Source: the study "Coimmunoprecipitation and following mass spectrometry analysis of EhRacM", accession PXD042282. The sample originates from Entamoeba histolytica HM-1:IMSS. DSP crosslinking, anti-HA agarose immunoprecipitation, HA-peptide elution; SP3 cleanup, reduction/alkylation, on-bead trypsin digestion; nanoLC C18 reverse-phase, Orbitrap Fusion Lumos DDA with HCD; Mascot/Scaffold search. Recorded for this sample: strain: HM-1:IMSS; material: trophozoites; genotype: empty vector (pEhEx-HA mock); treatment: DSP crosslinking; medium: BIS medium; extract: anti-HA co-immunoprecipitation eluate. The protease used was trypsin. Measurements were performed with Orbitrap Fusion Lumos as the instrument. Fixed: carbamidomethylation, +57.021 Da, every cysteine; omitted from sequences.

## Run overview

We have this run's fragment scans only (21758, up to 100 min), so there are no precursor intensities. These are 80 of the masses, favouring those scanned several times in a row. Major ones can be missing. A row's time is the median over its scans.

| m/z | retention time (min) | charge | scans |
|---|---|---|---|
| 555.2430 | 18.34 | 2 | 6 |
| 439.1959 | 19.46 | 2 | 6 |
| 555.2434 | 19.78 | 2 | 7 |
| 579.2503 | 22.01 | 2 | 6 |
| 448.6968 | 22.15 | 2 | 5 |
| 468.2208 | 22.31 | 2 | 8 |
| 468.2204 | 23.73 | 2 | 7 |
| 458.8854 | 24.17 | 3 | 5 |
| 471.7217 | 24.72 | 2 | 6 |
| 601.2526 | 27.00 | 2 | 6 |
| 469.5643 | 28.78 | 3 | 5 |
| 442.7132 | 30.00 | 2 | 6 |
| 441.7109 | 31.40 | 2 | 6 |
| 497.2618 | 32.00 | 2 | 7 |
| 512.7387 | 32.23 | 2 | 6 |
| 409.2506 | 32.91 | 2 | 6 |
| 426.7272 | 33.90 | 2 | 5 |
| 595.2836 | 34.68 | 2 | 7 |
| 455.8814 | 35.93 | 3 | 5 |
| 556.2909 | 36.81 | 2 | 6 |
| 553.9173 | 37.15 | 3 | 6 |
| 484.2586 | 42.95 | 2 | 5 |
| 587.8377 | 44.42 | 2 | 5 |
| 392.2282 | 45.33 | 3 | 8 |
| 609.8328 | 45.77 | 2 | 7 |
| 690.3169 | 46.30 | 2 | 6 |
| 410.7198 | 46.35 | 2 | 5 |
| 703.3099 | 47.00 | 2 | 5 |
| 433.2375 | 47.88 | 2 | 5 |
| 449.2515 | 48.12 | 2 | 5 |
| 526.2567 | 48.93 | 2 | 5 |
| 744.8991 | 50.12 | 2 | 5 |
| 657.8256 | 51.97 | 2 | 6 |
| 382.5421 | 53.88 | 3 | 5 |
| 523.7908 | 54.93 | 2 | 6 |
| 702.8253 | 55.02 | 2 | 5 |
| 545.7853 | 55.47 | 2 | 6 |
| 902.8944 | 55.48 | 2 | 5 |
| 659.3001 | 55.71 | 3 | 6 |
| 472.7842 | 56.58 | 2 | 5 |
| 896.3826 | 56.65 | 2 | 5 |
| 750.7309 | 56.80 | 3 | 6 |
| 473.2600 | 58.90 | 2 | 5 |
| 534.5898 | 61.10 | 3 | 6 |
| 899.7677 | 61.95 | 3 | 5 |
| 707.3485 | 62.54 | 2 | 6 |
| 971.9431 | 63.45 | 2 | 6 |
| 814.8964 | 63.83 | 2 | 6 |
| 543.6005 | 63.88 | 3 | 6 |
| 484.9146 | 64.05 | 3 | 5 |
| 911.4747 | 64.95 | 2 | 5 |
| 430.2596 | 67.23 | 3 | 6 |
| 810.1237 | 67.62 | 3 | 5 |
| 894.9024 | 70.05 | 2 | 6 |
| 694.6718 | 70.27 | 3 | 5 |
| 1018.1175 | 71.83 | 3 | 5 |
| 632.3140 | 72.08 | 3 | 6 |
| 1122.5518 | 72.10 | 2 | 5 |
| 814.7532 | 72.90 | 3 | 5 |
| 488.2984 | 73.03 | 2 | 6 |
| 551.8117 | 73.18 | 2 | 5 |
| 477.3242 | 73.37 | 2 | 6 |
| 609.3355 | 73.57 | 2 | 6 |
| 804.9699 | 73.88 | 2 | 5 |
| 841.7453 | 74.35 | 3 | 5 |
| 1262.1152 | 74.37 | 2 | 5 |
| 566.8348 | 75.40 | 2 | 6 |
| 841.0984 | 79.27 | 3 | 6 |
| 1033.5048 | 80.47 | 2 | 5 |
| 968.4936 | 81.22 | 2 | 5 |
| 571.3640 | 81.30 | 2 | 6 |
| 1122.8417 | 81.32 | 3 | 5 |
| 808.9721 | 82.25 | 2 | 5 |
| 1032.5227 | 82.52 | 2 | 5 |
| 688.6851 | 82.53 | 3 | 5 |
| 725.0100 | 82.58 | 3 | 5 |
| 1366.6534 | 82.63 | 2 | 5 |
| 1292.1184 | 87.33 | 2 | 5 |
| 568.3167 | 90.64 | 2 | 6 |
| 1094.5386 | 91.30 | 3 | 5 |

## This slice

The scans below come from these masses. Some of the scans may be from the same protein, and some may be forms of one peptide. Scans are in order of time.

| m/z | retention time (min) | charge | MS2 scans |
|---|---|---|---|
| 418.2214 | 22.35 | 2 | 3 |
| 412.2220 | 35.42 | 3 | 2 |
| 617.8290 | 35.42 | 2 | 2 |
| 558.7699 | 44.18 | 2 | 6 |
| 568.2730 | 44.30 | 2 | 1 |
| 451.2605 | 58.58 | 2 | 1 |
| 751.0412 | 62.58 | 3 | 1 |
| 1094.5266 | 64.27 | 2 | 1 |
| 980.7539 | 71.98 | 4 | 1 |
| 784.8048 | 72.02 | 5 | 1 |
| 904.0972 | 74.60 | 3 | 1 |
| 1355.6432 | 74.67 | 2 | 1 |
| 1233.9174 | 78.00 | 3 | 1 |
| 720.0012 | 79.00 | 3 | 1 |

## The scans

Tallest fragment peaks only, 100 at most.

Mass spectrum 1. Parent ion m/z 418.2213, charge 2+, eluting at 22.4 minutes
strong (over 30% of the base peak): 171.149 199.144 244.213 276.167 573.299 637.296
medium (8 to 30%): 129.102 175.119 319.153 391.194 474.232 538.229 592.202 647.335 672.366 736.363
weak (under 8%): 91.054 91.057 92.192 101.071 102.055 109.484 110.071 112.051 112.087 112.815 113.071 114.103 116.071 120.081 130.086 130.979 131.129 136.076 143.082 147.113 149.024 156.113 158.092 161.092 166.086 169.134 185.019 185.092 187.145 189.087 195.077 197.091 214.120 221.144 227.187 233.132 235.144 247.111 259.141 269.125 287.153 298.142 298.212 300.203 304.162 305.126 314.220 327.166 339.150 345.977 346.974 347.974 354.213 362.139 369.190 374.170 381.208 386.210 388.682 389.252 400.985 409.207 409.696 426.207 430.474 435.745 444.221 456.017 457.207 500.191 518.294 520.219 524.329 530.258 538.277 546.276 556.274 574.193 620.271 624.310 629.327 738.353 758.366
Peak annotations: y1 +R (175.119); y2 +T (276.167); y3 +D (391.194); y4 +M(ox) (538.229); y5 +V (637.296); y5++ (319.153); y6 +V (736.363); b2 +VV (199.144); b3 +V (298.212); y1-NH3 (158.092); y2-NH3 (259.141); y3-NH3 (374.170); y4-CH4SO (474.232); y4-H2O (520.219); y5-CH4SO (573.299); y5-NH3 (620.271); y5-CH4SO++ (287.153); y6-CH4SO (672.366); a2 (171.149); internal VM(ox) (247.111); internal VM(ox)D (362.139); R-NH3 immonium (112.087)
Peptide: VVVM(ox)DTR (very high)
From: Protein TRANSPARENT TESTA GLABRA (EHI_105120, C4M117)

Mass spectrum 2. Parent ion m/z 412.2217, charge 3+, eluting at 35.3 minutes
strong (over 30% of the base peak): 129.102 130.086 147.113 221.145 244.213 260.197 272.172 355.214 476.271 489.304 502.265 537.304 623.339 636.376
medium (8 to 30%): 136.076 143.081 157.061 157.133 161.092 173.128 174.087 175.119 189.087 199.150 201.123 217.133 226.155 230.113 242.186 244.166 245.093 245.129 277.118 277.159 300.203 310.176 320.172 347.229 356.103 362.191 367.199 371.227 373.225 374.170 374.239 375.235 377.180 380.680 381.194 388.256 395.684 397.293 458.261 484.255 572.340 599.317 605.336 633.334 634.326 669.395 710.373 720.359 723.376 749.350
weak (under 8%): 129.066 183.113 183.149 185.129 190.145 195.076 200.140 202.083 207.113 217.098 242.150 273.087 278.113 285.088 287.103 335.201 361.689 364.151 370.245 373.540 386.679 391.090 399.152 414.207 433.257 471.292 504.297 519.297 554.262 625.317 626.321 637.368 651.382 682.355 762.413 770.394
Peak annotations: y1 +K (147.113); y2 +L (260.197); y3 +Q (388.256); y4 +T (489.304); y6++ +PM(ox) (367.199); b2 +KP (226.155); b3 +F (373.225); b4 +E (502.265); b5 +P (599.317); y1-H2O (129.102); y1-NH3 (130.086); y2-H2O (242.186); y3-H2O (370.245); y3-NH3 (371.227); y4-H2O (471.292); y5-CH4SO (572.340); y6-CH4SO (669.395); y6-CH4SO++ (335.201); b3-H2O (355.214); b4-H2O (484.255); b6-CH4SO (682.355); internal PFE (374.170)
Peptide: KPFEPM(ox)TQLK (very high)
From: Protein TRANSPARENT TESTA GLABRA (EHI_105120, C4M117)
Likely interfering peptide: NSFESIK (2+), giving b2 (202.083); y3 (347.229); y4 (476.271); y5 (623.339); y6 (710.373)

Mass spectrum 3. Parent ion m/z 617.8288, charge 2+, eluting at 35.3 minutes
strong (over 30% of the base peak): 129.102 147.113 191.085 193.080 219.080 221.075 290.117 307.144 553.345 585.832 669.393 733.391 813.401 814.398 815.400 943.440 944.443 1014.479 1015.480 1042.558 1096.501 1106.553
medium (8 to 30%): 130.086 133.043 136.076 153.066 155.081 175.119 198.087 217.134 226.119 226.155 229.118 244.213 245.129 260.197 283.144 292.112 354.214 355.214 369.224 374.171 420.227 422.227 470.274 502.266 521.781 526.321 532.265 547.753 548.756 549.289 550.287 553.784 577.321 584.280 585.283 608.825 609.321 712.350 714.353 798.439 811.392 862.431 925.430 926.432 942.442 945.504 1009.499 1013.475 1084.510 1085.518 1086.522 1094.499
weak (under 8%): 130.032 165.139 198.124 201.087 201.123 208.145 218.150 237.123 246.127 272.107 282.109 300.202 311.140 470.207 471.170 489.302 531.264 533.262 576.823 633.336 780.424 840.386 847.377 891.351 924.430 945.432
Same neutral mass as scan 2, in a different charge state and at about the same time. Recurring here: scan 2's b2, b4, y1, y2 and y4.
Peak annotations: y1 +K (147.113); y2 +L (260.197); y4 +TQ (489.302); y6 +PM(ox) (733.391); y7 +E (862.431); y8 +F (1009.499); y9 +P (1106.553); y9++ (553.784); b2 +KP (226.155); b4 +FE (502.266); y1-H2O (129.102); y1-NH3 (130.086); y6-CH4SO (669.393); y7-CH4SO (798.439); y8-CH4SO (945.504); y9-CH4SO (1042.558); y9-CH4SO++ (521.781); b2-H2O (208.145); b3-H2O (355.214); parent-CH4SO++ (585.832); parent-H2O++ (608.825); parent-NH3++ (609.321)
Peptide: KPFEPM(ox)TQLK (very high)
From: Protein TRANSPARENT TESTA GLABRA (EHI_105120, C4M117)

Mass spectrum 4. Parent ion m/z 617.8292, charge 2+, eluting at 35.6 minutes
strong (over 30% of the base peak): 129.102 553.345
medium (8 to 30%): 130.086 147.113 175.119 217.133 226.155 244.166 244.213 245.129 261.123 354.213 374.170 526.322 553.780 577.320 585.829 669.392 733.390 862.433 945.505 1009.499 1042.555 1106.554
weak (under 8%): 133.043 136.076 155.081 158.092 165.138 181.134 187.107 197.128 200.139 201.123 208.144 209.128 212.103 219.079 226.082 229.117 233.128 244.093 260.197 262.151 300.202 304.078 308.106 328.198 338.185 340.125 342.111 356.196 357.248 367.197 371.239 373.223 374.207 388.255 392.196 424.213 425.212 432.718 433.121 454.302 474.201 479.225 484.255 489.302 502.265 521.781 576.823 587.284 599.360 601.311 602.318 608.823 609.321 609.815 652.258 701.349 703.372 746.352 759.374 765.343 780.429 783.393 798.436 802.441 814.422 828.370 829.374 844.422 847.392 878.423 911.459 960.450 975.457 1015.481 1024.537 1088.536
Same neutral mass as scan 2, in a different charge state and at about the same time. The peaks in common include scan 2's b2, b3, b4, y1, y2, y3, y4 and y6++.
Peak annotations: y1 +K (147.113); y2 +L (260.197); y3 +Q (388.255); y4 +T (489.302); y6 +PM(ox) (733.390); y6++ (367.197); y7 +E (862.433); y8 +F (1009.499); y9 +P (1106.554); y9++ (553.780); b2 +KP (226.155); b3 +F (373.223); b4 +E (502.265); b6 +PM(ox) (746.352); b8 +TQ (975.457); b9 +L (1088.536); y1-H2O (129.102); y1-NH3 (130.086); y6-CH4SO (669.392); y7-CH4SO (798.436); y7-H2O (844.422); y8-CH4SO (945.505); y9-CH4SO (1042.555); y9-CH4SO++ (521.781); b2-H2O (208.144); b2-NH3 (209.128); b3-NH3 (356.196); b4-H2O (484.255); b8-CH4SO (911.459); b8-H2O++ (479.225); b9-CH4SO (1024.537); parent-CH4SO++ (585.829); parent-H2O++ (608.823); internal PFE (374.170); internal PM(ox)TQ (474.201); internal PM(ox)TQL (587.284); parent-H2O++ M+1 (609.321)
Peptide: KPFEPM(ox)TQLK (very high)
From: Protein TRANSPARENT TESTA GLABRA (EHI_105120, C4M117)

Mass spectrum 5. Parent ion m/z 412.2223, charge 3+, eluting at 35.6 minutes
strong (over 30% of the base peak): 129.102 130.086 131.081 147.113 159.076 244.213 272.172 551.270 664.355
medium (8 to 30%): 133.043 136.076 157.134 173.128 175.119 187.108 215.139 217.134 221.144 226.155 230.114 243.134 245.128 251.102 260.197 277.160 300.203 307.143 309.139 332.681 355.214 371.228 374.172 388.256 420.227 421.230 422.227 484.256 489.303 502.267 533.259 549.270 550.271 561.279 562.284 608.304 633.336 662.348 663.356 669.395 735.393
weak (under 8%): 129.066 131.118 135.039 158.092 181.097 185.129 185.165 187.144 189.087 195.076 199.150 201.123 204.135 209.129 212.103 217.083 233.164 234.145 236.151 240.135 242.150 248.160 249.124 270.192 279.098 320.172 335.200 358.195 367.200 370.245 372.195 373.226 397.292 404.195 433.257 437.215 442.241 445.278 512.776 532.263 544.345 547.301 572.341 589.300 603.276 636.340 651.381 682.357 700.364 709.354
The same neutral mass as scan 4, at another charge and at about the same time. Recurring here: that scan's b2, b3, b4, y1, y2, y3, y4 and y6++.
Peak annotations: y1 +K (147.113); y2 +L (260.197); y3 +Q (388.256); y4 +T (489.303); y5 +M(ox) (636.340); y6++ +P (367.200); b2 +KP (226.155); b3 +F (373.226); b4 +E (502.267); y1-H2O (129.102); y1-NH3 (130.086); y3-H2O (370.245); y3-NH3 (371.228); y4-H2O++ (236.151); y5-CH4SO (572.341); y6-CH4SO (669.395); y6-CH4SO++ (335.200); y6-H2O++ (358.195); b2-NH3 (209.129); b3-H2O (355.214); b4-H2O (484.256); b6-CH4SO (682.357)
Peptide: KPFEPM(ox)TQLK (very high)
From: Protein TRANSPARENT TESTA GLABRA (EHI_105120, C4M117)

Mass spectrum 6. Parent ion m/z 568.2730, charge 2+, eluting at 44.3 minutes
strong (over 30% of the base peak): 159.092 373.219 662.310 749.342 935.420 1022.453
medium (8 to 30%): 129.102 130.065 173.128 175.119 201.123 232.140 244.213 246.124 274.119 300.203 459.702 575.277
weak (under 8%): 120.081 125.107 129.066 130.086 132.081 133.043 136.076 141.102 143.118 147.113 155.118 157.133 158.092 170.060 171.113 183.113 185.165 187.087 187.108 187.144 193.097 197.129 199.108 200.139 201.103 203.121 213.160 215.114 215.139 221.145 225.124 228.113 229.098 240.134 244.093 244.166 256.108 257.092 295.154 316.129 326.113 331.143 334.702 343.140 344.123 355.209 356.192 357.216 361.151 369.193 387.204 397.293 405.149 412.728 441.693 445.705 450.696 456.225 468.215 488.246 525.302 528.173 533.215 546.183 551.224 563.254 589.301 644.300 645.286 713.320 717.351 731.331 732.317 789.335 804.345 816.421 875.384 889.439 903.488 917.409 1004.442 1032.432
Peak annotations: y1 +R (175.119); y3 +PT (373.219); y4 +D (488.246); y5 +S (575.277); y6 +S (662.310); y7 +S (749.342); y8 +W (935.420); y8++ (468.215); y9 +S (1022.453); b2 +LS (201.123); b3 +W (387.204); y1-NH3 (158.092); y3-H2O (355.209); y3-NH3 (356.192); y6-H2O (644.300); y6-NH3 (645.286); y7-H2O (731.331); y7-NH3 (732.317); y8-H2O (917.409); y8-NH3++ (459.702); y9-H2O (1004.442); b2-H2O (183.113); b3-H2O (369.193); b4-H2O (456.225); a2 (173.128); internal PT-CO (171.113); internal PT (199.108); internal SW-CO (246.124); internal SW-H2O (256.108); internal SW (274.119); internal SWS-H2O (343.140); internal SWS (361.151); W immonium (159.092)
Peptide: LSWSSSDPTR (very high)
From: Protein TRANSPARENT TESTA GLABRA (EHI_105120, C4M117)

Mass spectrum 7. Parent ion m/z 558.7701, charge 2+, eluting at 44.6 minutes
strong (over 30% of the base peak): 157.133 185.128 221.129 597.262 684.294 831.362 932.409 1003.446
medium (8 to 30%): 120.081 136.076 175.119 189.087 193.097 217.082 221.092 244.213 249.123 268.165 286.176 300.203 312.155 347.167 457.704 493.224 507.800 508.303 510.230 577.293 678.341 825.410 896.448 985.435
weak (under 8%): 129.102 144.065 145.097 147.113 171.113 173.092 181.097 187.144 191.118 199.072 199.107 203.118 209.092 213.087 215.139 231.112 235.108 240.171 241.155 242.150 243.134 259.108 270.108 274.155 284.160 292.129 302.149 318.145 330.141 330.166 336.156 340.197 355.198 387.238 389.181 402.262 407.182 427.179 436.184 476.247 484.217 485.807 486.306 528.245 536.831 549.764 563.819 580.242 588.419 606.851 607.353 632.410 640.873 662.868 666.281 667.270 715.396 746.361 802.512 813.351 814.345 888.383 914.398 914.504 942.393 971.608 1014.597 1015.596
Peak annotations: y1 +R (175.119); y3 +GD (347.167); y4 +Y (510.230); y5 +S (597.262); y6 +S (684.294); y7 +F (831.362); y8 +T (932.409); y9 +A (1003.446); b2 +IA (185.128); b3 +T (286.176); y3-NH3 (330.141); y6-H2O (666.281); y6-NH3 (667.270); y7-H2O (813.351); y7-H2O++ (407.182); y8-H2O (914.398); y8-H2O++ (457.704); y9-H2O (985.435); y9-H2O++ (493.224); b3-H2O (268.165); a2 (157.133); parent-H2O++ (549.764); internal AT-CO (145.097); internal AT (173.092); internal TF-CO (221.129); internal TF-H2O (231.112); internal FS (235.108); internal TF (249.123); internal TFS-H2O (318.145); internal TFS (336.156); F immonium (120.081); Y immonium (136.076)
Peptide: IATFSSYGDR (very high)
From: Protein TRANSPARENT TESTA GLABRA (EHI_105120, C4M117)
Likely interfering peptide: GYAFTTTAER (2+), giving b2 (221.092); b3 (292.129); y4 (476.247); y5 (577.293); y6 (678.341); y7 (825.410); y8 (896.448)

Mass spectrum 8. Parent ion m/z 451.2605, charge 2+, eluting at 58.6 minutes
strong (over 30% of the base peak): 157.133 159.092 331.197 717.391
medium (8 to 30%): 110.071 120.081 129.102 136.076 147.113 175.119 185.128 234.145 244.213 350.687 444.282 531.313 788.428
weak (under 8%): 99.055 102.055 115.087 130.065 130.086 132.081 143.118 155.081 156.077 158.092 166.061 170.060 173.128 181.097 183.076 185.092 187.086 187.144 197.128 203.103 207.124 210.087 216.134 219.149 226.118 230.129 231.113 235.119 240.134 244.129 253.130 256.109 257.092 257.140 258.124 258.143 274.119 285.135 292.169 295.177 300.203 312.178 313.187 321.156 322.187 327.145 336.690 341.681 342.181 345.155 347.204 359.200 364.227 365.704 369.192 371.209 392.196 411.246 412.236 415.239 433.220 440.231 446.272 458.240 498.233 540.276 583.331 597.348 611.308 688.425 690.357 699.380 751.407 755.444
Peak annotations: y1 +K (147.113); y2 +S (234.145); y3 +P (331.197); y4 +I (444.282); y5 +S (531.313); y6 +W (717.391); y6++ (359.200); y7 +A (788.428); b2 +LA (185.128); b3 +W (371.209); b4 +S (458.240); y1-H2O (129.102); y1-NH3 (130.086); y2-H2O (216.134); y3-H2O (313.187); y6-H2O (699.380); y6-NH3++ (350.687); b4-H2O (440.231); a2 (157.133); internal PS (185.092); internal AW-CO (230.129); internal WS-H2O (256.109); internal AW (258.124); internal WS (274.119); internal AWS-H2O (327.145); internal AWS (345.155); W immonium (159.092)
Peptide: LAWSIPSK (very high)
From: Protein TRANSPARENT TESTA GLABRA (EHI_105120, C4M117)

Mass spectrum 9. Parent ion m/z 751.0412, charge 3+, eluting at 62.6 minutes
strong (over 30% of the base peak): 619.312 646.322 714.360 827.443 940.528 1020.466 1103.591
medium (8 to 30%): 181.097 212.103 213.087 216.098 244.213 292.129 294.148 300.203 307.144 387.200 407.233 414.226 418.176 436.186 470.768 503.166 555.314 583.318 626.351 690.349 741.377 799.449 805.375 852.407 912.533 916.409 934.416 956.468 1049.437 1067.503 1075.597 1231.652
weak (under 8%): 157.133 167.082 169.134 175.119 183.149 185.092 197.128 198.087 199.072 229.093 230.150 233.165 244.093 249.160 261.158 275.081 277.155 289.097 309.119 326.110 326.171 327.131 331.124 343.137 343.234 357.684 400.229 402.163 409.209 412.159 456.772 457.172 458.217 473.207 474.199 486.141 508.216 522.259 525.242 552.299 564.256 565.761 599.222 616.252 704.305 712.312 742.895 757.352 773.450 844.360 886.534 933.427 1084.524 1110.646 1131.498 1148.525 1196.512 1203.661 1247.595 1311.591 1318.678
Peak annotations: y2 +M(ox)K (294.148); y3 +L (407.233); y4 +D (522.259); y5 +P (619.312); y6 +A (690.349); y7 +D (805.375); y8 +Q (933.427); y9 +S (1020.466); y10 +Q (1148.525); y11 +Y (1311.591); b3 +TER (387.200); b5 +PV (583.318); b6 +M (714.360); b6++ (357.684); b7 +L (827.443); b7++ (414.226); b8 +L (940.528); b8++ (470.768); b9 +Y (1103.591); b9++ (552.299); b10 +Q (1231.652); b11 +S (1318.678); y2-CH4SO (230.150); y3-CH4SO (343.234); y5-CH4SO (555.314); y6-CH4SO (626.351); y7-CH4SO (741.377); y8-NH3 (916.409); y8-H2O++ (458.217); y9-CH4SO (956.468); y10-CH4SO (1084.524); y10-NH3 (1131.498); y10-H2O++ (565.761); y11-CH4SO (1247.595); b2-H2O (213.087); a7 (799.449); a8 (912.533); a9 (1075.597); a10 (1203.661); internal PV-CO (169.134); internal PV (197.128); internal QS-H2O (198.087); internal QS (216.098); internal QD (244.093); internal LY-CO (249.160); internal LY (277.155); internal YQ (292.129); internal PDL (326.171); internal SQD (331.124); internal SQDA (402.163); internal PDLM(ox) (473.207)
Peptide: TERPVMLLYQSQDAPDLM(ox)K (very high)
From: Protein TRANSPARENT TESTA GLABRA (EHI_105120, C4M117)
Likely interfering peptide: NNNCIIDPNFDCQPIECK (3+), giving b2 (229.093); y2 (307.144); b3 (343.137); y3 (436.186); b4 (503.166); b5 (616.252); y5 (646.322); b7 (844.360); y7 (934.416); y8 (1049.437); y9 (1196.512)

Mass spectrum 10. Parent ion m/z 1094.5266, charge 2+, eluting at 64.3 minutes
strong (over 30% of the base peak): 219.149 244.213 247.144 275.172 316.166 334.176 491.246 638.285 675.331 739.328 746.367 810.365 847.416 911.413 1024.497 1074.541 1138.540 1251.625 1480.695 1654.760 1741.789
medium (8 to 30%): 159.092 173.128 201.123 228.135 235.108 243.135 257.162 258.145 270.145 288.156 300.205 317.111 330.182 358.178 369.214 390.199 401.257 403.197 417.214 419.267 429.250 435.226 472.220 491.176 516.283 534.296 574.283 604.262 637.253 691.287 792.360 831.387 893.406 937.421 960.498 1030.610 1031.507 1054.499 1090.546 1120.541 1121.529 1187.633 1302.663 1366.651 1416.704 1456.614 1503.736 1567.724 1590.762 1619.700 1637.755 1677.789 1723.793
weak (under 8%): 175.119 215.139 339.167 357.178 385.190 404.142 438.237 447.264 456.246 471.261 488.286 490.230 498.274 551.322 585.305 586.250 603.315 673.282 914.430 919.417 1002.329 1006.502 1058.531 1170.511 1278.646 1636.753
Peak annotations: y2 +QK (275.172); y3 +D (390.199); y4 +T (491.246); y5 +M(ox) (638.285); y6 +T (739.328); y7 +A (810.365); y8 +T (911.413); y9 +L (1024.497); y10 +N (1138.540); y11 +I (1251.625); y12 +D (1366.651); y13 +N (1480.695); y14 +S (1567.724); y15 +S (1654.760); y16 +S (1741.789); b2 +VF (247.144); b3 +S (334.176); b4 +L (447.264); b5 +S (534.296); b9 (937.421); y2-H2O (257.162); y2-NH3 (258.145); y5-CH4SO (574.283); y6-CH4SO (675.331); y7-CH4SO (746.367); y7-H2O (792.360); y8-CH4SO (847.416); y8-H2O (893.406); y9-CH4SO (960.498); y10-CH4SO (1074.541); y11-CH4SO (1187.633); y13-CH4SO (1416.704); y14-CH4SO (1503.736); y15-CH4SO (1590.762); y15-H2O (1636.753); y16-CH4SO (1677.789); y16-H2O (1723.793); b3-H2O (316.166); b4-H2O (429.250); b5-H2O (516.283); b6-H2O (603.315); b9-H2O (919.417); a2 (219.149); a4 (419.267); internal SL-CO (173.128); internal SL (201.123); internal LT (215.139); internal IN (228.135); internal FS (235.108); internal SLS-H2O (270.145); internal SLS (288.156); internal SND (317.111); internal SSND (404.142); internal FSLS (435.226); internal DINL (456.246); y15-H2O M+1 (1637.755)
Peptide: VFSLSSSNDINLTATM(ox)TDQK (very high)
From: Protein TRANSPARENT TESTA GLABRA (EHI_105120, C4M117)

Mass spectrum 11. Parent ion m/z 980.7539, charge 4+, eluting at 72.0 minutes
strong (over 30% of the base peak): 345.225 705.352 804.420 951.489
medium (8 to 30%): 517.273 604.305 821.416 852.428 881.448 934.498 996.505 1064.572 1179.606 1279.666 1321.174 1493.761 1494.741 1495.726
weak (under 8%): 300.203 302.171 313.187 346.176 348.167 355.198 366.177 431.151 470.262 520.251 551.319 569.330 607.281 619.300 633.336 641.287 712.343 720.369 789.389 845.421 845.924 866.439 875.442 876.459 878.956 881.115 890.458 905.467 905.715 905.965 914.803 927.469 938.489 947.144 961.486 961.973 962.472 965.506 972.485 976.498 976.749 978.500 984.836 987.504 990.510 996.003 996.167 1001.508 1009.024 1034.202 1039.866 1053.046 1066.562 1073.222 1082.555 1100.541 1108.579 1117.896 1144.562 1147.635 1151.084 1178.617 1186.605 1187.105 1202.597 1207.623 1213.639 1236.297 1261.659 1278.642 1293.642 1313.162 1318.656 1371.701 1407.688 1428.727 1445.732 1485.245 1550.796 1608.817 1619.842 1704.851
Peak annotations: y3 +GLR (345.225); y5 +GD (517.273); y6 +S (604.305); y7 +T (705.352); y8 +V (804.420); y9 +F (951.489); y10 +I (1064.572); y11 +D (1179.606); y12 +N (1293.642); y13 +N (1407.688); y16 +PIS (1704.851); y18++ +PK (965.506); y19++ +S (1009.024); y20++ +F (1082.555); y21++ +H (1151.084); y22++ +A (1186.605); y25++ +PTA (1321.174); y25+++ (881.115); y26++ +T (1371.701); y26+++ (914.803); y28++ +PF (1493.761); y28+++ (996.167); y31+++ +HDL (1117.896); y34++++ +PAV (905.467); b3 +TLS (302.171); b5 +PA (470.262); b6 +V (569.330); b8 +HD (821.416); b9 +L (934.498); b11 +PF (1178.617); b12 +T (1279.666); b16 (1619.842); b17++ +H (878.956); b19++ +FS (996.003); b21++ +PK (1108.579); b23++ +PI (1213.639); b25+++ +SN (876.459); b27++ +ND (1428.727); b28+++ +I (990.510); b6-H2O (551.319); b12-H2O (1261.659); parent-NH3++++ (976.498); internal SPK (313.187); internal PFT (346.176); internal SPAV (355.198); internal HDL (366.177); internal SNND (431.151); internal PAVHD (520.251); internal PAVHDL (633.336); internal PISNND (641.287); y25+++ M+1 (881.448); y34++++ M+1 (905.715); y34++++ M+2 (905.965); parent-NH3++++ M+1 (976.749); b19++ M+1 (996.505); y22++ M+1 (1187.105)
Peptide: TLSPAVHDLPFTPTAAHFSPKPISNNDIFVTSGDGLR (very high)
From: Protein TRANSPARENT TESTA GLABRA (EHI_105120, C4M117)

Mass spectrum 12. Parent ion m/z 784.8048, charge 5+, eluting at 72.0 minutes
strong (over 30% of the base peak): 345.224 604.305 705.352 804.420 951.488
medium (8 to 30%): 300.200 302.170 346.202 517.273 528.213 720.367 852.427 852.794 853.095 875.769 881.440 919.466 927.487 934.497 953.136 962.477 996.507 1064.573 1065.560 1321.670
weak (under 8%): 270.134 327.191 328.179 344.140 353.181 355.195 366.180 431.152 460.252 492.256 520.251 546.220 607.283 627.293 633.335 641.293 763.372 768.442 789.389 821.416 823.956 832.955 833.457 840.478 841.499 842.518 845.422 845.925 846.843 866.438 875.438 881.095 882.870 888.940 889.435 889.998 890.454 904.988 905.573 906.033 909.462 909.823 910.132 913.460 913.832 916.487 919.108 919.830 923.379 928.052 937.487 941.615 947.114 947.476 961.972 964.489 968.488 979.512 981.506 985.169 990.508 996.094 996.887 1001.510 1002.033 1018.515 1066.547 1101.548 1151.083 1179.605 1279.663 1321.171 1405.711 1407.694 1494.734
Same neutral mass as scan 11, at another charge and at about the same time. Shared peaks include scan 11's y7, y8, y9, y10, y11, y13, y21++ and y25++.
Peak annotations: y3 +GLR (345.224); y4 +D (460.252); y5 +G (517.273); y6 +S (604.305); y7 +T (705.352); y7++ (353.181); y8 +V (804.420); y9 +F (951.488); y10 +I (1064.573); y11 +D (1179.605); y13 +NN (1407.694); y21++ (1151.083); y25++ (1321.171); b3 +TLS (302.170); b8 (821.416); b9 +L (934.497); b12 +PFT (1279.663); b28+++ (990.508); b9-H2O (916.487); internal SPAV (355.195); internal HDL (366.180); internal SNND (431.152); internal PAVHD (520.251); internal PAVHDL (633.335); y25++ M+1 (1321.670)
Peptide: TLSPAVHDLPFTPTAAHFSPKPISNNDIFVTSGDGLR (high)
From: Protein TRANSPARENT TESTA GLABRA (EHI_105120, C4M117)

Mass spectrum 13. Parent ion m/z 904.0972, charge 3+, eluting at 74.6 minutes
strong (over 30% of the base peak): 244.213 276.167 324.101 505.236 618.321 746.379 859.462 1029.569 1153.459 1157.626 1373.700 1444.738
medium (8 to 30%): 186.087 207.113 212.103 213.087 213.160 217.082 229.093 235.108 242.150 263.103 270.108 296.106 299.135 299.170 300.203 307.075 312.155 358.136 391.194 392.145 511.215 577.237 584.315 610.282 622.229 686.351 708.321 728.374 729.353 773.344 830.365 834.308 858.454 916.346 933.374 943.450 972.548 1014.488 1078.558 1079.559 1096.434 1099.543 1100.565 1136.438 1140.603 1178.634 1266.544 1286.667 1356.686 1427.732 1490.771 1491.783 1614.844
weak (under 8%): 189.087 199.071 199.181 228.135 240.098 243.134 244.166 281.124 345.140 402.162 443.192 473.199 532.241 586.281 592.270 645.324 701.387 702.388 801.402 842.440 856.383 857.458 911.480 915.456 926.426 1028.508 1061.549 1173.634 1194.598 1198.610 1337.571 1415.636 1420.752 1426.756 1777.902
Peak annotations: y2 +TR (276.167); y3 +D (391.194); y4 +N (505.236); y5 +L (618.321); y6 +Q (746.379); y7 +L (859.462); y8 +L (972.548); y9 +G (1029.569); y10 +Q (1157.626); y11 +E (1286.667); y12 +S (1373.700); y13 +A (1444.738); y15 +GI (1614.844); y16 +Y (1777.902); b2 +YC (324.101); b5 +PNS (622.229); b7 +PD (834.308); b8 +V (933.374); b9 +Y (1096.434); b10 +G (1153.459); b11 +I (1266.544); b12 +A (1337.571); y6-H2O (728.374); y6-NH3 (729.353); y7-NH3 (842.440); y10-NH3 (1140.603); y12-NH3 (1356.686); b8-NH3 (916.346); b10-NH3 (1136.438); a2 (296.106); internal QG (186.087); internal SE-CO (189.087); internal SE-H2O (199.071); internal PN (212.103); internal PD (213.087); internal SE (217.082); internal LN (228.135); internal LQ (242.150); internal PNS-H2O (281.124); internal PNS (299.135); internal QGL (299.170); internal PDV (312.155); internal SEQ (345.140); internal SEQG (402.162); internal PNSPD (511.215); internal PDVYG (532.241); internal PNSPDV (610.282); internal PDVYGI (645.324)
Peptide: YCPNSPDVYGIASEQGLLQLNDTR (very high)
From: Protein TRANSPARENT TESTA GLABRA (EHI_105120, C4M117)

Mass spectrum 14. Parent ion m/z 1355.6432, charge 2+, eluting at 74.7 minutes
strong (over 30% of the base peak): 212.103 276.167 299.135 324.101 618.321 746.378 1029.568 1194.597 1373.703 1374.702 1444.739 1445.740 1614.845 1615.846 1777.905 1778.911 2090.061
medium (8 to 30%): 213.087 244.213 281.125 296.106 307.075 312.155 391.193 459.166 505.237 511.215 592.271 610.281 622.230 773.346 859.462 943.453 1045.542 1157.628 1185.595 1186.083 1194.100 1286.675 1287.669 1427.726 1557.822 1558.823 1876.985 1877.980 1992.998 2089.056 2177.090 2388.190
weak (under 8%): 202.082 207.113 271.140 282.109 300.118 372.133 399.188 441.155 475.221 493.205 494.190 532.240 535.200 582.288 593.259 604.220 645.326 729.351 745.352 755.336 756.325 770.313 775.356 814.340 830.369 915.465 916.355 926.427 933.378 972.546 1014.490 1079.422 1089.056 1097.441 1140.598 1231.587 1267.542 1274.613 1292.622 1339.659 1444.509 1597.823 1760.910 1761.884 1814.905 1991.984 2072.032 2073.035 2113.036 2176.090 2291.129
Same neutral mass as scan 13, in a different charge state and at about the same time. Recurring here: that scan's y8, y9, y10, y11, y12, y13, y15 and y16.
Peak annotations: y2 +TR (276.167); y3 +D (391.193); y4 +N (505.237); y5 +L (618.321); y6 +Q (746.378); y7 +L (859.462); y8 +L (972.546); y9 +G (1029.568); y10 +Q (1157.628); y11 +E (1286.675); y12 +S (1373.703); y13 +A (1444.739); y14 +I (1557.822); y15 +G (1614.845); y16 +Y (1777.905); y17 +V (1876.985); y19 +PD (2089.056); y20 +S (2176.090); y22++ +PN (1194.100); b2 +YC (324.101); b4 +PN (535.200); b5 +S (622.230); b8 +PDV (933.378); y6-NH3 (729.351); y10-NH3 (1140.598); y13-NH3 (1427.726); y15-NH3 (1597.823); y19-NH3 (2072.032); b5-H2O (604.220); b8-NH3 (916.355); b9-NH3 (1079.422); a2 (296.106); internal NS (202.082); internal PN (212.103); internal PD (213.087); internal PNS-H2O (281.125); internal SPD-H2O (282.109); internal PNS (299.135); internal SPD (300.118); internal PDV (312.155); internal CPN (372.133); internal SPDV (399.188); internal CPNS (459.166); internal PDVY (475.221); internal PNSPD (511.215); internal PDVYG (532.240); internal PNSPDV (610.281); internal PDVYGI (645.326); y11 M+1 (1287.669); y12 M+1 (1374.702); y13 M+1 (1445.740); y14 M+1 (1558.823); y15 M+1 (1615.846); y16 M+1 (1778.911); y17 M+1 (1877.980); y19-NH3 M+1 (2073.035)
Peptide: YCPNSPDVYGIASEQGLLQLNDTR (very high)
From: Protein TRANSPARENT TESTA GLABRA (EHI_105120, C4M117)

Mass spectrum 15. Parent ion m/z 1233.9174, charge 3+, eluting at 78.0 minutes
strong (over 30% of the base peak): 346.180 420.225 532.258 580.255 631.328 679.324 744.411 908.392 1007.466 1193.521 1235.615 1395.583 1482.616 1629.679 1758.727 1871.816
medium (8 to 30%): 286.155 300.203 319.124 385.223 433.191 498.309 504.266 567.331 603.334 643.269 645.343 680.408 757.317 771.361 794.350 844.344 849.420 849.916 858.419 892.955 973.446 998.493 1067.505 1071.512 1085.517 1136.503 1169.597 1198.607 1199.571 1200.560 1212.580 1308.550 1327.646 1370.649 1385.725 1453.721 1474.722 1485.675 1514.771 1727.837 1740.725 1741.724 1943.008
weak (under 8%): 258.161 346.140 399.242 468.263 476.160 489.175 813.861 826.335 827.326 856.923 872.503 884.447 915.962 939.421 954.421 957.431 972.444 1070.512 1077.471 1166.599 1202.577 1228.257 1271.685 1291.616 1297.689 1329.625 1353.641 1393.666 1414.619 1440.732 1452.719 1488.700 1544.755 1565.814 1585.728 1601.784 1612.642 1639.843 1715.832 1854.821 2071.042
Peak annotations: y3 +WSK (420.225); y4 +C (580.255); y5 +V (679.324); y6 +D (794.350); y7 +N (908.392); y8 +V (1007.466); y9 +E (1136.503); y10 +G (1193.521); y11 +D (1308.550); y12 +S (1395.583); y13 +S (1482.616); y14 +F (1629.679); y15 +E (1758.727); y16 +L (1871.816); y25++ (1414.619); b3 +VM(ox)V (346.180); b4 +W (532.258); b5 +V (631.328); b6 +I (744.411); b7 +K (872.503); b11 (1271.685); b12 +N (1385.725); b13 +E (1514.771); b15 +NS (1715.832); b15++ (858.419); b18 +LLE (2071.042); y15-H2O (1740.725); b4-CH4SO (468.263); b5-CH4SO (567.331); b6-CH4SO (680.408); b15-H2O++ (849.420); b15-NH3++ (849.916); a4 (504.266); a5 (603.334); parent-CH4SO+++ (1212.580); internal VW-CO (258.161); internal VW (286.155); internal VWV (385.223); internal WVI (399.242); internal M(ox)VW (433.191); internal NDVC (489.175); internal VWVI (498.309); internal PSSQNE (643.269); y15-H2O M+1 (1741.724)
Peptide: VM(ox)VWVIKPSSQNENSLLEFSSDGEVNDVCWSK (very high)
From: Protein TRANSPARENT TESTA GLABRA (EHI_105120, C4M117)

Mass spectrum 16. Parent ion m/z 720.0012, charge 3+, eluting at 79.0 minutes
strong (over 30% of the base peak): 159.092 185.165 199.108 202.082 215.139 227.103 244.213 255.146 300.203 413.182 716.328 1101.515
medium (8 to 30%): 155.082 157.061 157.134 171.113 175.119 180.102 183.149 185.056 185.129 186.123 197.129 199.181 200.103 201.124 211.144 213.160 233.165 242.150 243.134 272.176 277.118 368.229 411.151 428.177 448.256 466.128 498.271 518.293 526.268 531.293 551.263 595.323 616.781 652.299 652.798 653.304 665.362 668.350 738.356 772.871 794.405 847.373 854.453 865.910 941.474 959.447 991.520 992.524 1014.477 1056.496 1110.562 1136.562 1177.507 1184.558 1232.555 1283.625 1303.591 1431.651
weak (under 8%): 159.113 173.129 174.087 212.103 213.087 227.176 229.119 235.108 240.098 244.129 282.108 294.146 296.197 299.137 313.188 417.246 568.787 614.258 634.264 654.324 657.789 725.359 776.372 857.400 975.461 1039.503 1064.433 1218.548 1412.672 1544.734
Peak annotations: y2 +HV (255.146); y3 +L (368.229); y4 +Y (531.293); y5 +H (668.350); y7 +SV (854.453); y8 +C (1014.477); y9 +S (1101.515); y9++ (551.263); y10 +M (1232.555); y10++ (616.781); y11 +A (1303.591); y11++ (652.299); y13 +GA (1431.651); y13++ (716.328); y14 +I (1544.734); y14++ (772.871); y15++ +W (865.910); b2 +SN (202.082); b3 +P (299.137); b4 +E (428.177); b5 +W (614.258); b2-NH3 (185.056); b3-NH3 (282.108); b4-NH3 (411.151); a2 (174.087); internal GAA (200.103); internal IGA (242.150); internal IGAA (313.188); internal PEW (413.182); internal PEWI (526.268); internal PEWIGA (654.324); W immonium (159.092); y11++ M+1 (652.798); y11++ M+2 (653.304)
Peptide: SNPEWIGAAMSCSVHYLHV (very high)
From: Protein TRANSPARENT TESTA GLABRA (EHI_105120, C4M117)

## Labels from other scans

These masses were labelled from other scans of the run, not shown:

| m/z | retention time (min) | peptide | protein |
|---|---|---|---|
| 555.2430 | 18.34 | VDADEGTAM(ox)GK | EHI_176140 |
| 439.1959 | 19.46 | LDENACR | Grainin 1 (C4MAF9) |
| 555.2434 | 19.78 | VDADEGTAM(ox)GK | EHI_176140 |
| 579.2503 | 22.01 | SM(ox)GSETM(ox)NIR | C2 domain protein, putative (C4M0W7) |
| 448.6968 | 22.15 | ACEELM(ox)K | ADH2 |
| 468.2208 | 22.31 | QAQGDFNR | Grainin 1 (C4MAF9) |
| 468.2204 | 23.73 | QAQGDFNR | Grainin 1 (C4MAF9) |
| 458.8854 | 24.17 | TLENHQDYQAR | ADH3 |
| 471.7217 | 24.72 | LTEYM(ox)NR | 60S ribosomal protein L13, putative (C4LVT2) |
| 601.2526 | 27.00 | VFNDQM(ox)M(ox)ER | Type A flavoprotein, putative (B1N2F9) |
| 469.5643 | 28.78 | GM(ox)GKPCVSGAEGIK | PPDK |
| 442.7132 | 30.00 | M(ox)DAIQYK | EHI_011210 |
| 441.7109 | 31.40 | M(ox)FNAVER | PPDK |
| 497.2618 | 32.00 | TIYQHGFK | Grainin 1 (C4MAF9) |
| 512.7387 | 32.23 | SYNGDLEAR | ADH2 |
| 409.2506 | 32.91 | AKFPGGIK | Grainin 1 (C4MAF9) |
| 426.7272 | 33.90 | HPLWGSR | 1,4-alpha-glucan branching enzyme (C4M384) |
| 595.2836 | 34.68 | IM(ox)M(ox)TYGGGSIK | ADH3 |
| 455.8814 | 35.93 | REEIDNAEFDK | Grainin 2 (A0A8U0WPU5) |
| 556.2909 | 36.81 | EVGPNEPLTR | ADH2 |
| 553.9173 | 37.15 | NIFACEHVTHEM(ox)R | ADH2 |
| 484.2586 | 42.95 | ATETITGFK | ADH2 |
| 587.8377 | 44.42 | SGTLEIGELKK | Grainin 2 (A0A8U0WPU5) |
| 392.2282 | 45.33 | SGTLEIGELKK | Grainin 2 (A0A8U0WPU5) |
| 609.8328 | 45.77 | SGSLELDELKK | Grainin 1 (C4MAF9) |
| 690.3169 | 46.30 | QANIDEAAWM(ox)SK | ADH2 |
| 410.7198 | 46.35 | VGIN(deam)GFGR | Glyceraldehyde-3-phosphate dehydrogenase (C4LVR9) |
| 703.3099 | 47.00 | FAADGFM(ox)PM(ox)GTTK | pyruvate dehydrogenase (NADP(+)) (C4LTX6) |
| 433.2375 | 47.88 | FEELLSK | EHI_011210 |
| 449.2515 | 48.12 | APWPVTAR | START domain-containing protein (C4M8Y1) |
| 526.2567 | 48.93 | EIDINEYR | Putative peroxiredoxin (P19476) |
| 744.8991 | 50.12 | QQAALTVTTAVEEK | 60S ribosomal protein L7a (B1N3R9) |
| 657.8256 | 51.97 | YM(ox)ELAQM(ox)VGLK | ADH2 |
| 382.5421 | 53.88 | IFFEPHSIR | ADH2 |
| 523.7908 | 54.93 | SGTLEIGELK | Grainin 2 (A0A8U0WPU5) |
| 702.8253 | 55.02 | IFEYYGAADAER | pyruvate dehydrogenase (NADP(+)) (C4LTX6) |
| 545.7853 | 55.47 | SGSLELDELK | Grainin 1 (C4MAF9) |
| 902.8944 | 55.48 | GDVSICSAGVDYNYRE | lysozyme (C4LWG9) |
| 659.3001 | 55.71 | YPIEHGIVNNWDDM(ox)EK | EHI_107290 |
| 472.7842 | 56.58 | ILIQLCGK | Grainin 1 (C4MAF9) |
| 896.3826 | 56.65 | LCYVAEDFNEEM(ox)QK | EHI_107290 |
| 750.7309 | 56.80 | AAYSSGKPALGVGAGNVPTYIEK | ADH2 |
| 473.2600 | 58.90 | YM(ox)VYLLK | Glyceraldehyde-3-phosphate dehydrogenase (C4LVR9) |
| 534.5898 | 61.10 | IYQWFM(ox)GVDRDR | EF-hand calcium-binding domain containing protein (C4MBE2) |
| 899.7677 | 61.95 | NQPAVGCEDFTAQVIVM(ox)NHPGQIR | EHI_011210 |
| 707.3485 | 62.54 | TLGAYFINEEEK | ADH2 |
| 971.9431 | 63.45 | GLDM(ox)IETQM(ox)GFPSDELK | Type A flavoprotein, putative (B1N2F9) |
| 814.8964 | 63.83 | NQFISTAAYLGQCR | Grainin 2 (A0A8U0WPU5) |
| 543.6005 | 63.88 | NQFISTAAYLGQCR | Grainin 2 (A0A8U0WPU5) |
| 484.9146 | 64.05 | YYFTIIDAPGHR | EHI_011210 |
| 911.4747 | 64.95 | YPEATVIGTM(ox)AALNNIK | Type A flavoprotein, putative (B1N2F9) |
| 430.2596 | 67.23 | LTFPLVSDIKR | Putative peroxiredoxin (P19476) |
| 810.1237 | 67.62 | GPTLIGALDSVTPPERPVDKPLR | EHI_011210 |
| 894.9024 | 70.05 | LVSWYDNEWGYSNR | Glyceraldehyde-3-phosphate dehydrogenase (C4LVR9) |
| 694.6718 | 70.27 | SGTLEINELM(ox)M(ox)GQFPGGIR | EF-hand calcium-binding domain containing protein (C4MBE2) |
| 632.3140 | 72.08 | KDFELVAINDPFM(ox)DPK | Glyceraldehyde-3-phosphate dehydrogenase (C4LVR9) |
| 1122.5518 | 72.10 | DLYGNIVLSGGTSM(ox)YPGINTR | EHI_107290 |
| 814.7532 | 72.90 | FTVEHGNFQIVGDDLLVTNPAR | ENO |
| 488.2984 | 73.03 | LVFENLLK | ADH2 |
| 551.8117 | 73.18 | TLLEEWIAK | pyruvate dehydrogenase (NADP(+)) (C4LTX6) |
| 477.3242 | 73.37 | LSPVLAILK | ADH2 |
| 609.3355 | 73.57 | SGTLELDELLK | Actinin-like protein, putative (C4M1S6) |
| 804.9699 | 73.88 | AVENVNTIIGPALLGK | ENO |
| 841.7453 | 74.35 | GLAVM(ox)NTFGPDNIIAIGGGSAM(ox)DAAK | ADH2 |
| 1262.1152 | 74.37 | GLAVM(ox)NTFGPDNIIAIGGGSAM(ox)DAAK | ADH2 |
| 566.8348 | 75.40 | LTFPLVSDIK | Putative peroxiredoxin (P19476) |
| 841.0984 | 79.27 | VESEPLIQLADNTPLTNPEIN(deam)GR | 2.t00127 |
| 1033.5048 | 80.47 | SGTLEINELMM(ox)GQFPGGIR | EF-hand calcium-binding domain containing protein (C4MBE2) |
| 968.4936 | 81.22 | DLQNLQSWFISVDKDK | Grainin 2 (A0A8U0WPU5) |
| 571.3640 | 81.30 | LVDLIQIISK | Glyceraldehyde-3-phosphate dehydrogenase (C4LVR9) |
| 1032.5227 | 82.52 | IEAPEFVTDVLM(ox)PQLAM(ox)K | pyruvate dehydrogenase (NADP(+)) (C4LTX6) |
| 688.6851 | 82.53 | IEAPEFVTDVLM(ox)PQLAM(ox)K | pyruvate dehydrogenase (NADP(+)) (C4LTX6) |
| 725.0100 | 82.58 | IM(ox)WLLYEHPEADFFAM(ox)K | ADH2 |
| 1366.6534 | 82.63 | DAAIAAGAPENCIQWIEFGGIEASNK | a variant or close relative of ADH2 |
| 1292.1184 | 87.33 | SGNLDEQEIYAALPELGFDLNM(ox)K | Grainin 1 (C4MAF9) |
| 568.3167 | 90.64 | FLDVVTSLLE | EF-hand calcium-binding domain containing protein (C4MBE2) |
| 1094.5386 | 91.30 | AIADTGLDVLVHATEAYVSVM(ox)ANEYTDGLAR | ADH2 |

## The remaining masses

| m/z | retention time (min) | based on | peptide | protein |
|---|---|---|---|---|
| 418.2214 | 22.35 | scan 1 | VVVM(ox)DTR | Protein TRANSPARENT TESTA GLABRA (C4M117) |
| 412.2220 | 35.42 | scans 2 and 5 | KPFEPM(ox)TQLK | Protein TRANSPARENT TESTA GLABRA (C4M117) |
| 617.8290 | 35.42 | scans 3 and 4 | KPFEPM(ox)TQLK | Protein TRANSPARENT TESTA GLABRA (C4M117) |
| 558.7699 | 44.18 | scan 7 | IATFSSYGDR | Protein TRANSPARENT TESTA GLABRA (C4M117) |
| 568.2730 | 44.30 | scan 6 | LSWSSSDPTR | Protein TRANSPARENT TESTA GLABRA (C4M117) |
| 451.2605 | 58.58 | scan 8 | LAWSIPSK | Protein TRANSPARENT TESTA GLABRA (C4M117) |
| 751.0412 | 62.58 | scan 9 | TERPVMLLYQSQDAPDLM(ox)K | Protein TRANSPARENT TESTA GLABRA (C4M117) |
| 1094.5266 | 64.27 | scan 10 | VFSLSSSNDINLTATM(ox)TDQK | Protein TRANSPARENT TESTA GLABRA (C4M117) |
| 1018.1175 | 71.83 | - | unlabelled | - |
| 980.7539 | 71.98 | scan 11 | TLSPAVHDLPFTPTAAHFSPKPISNNDIFVTSGDGLR | Protein TRANSPARENT TESTA GLABRA (C4M117) |
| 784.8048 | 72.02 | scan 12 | TLSPAVHDLPFTPTAAHFSPKPISNNDIFVTSGDGLR | Protein TRANSPARENT TESTA GLABRA (C4M117) |
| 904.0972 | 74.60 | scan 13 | YCPNSPDVYGIASEQGLLQLNDTR | Protein TRANSPARENT TESTA GLABRA (C4M117) |
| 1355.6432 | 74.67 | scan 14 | YCPNSPDVYGIASEQGLLQLNDTR | Protein TRANSPARENT TESTA GLABRA (C4M117) |
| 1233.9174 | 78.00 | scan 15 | VM(ox)VWVIKPSSQNENSLLEFSSDGEVNDVCWSK | Protein TRANSPARENT TESTA GLABRA (C4M117) |
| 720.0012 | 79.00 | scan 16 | SNPEWIGAAMSCSVHYLHV | Protein TRANSPARENT TESTA GLABRA (C4M117) |
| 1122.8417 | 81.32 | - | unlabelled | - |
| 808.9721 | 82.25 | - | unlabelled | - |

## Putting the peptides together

- Scans 1, 2, 3, 4, 5, 6, 7, 8, 9, 10, 11, 12, 13, 14, 15 and 16: 11 peptides of Protein TRANSPARENT TESTA GLABRA (EHI_105120, C4M117). These scans cover residues 61-117, 154-161, 169-248 and 276-326 of its 326 residues.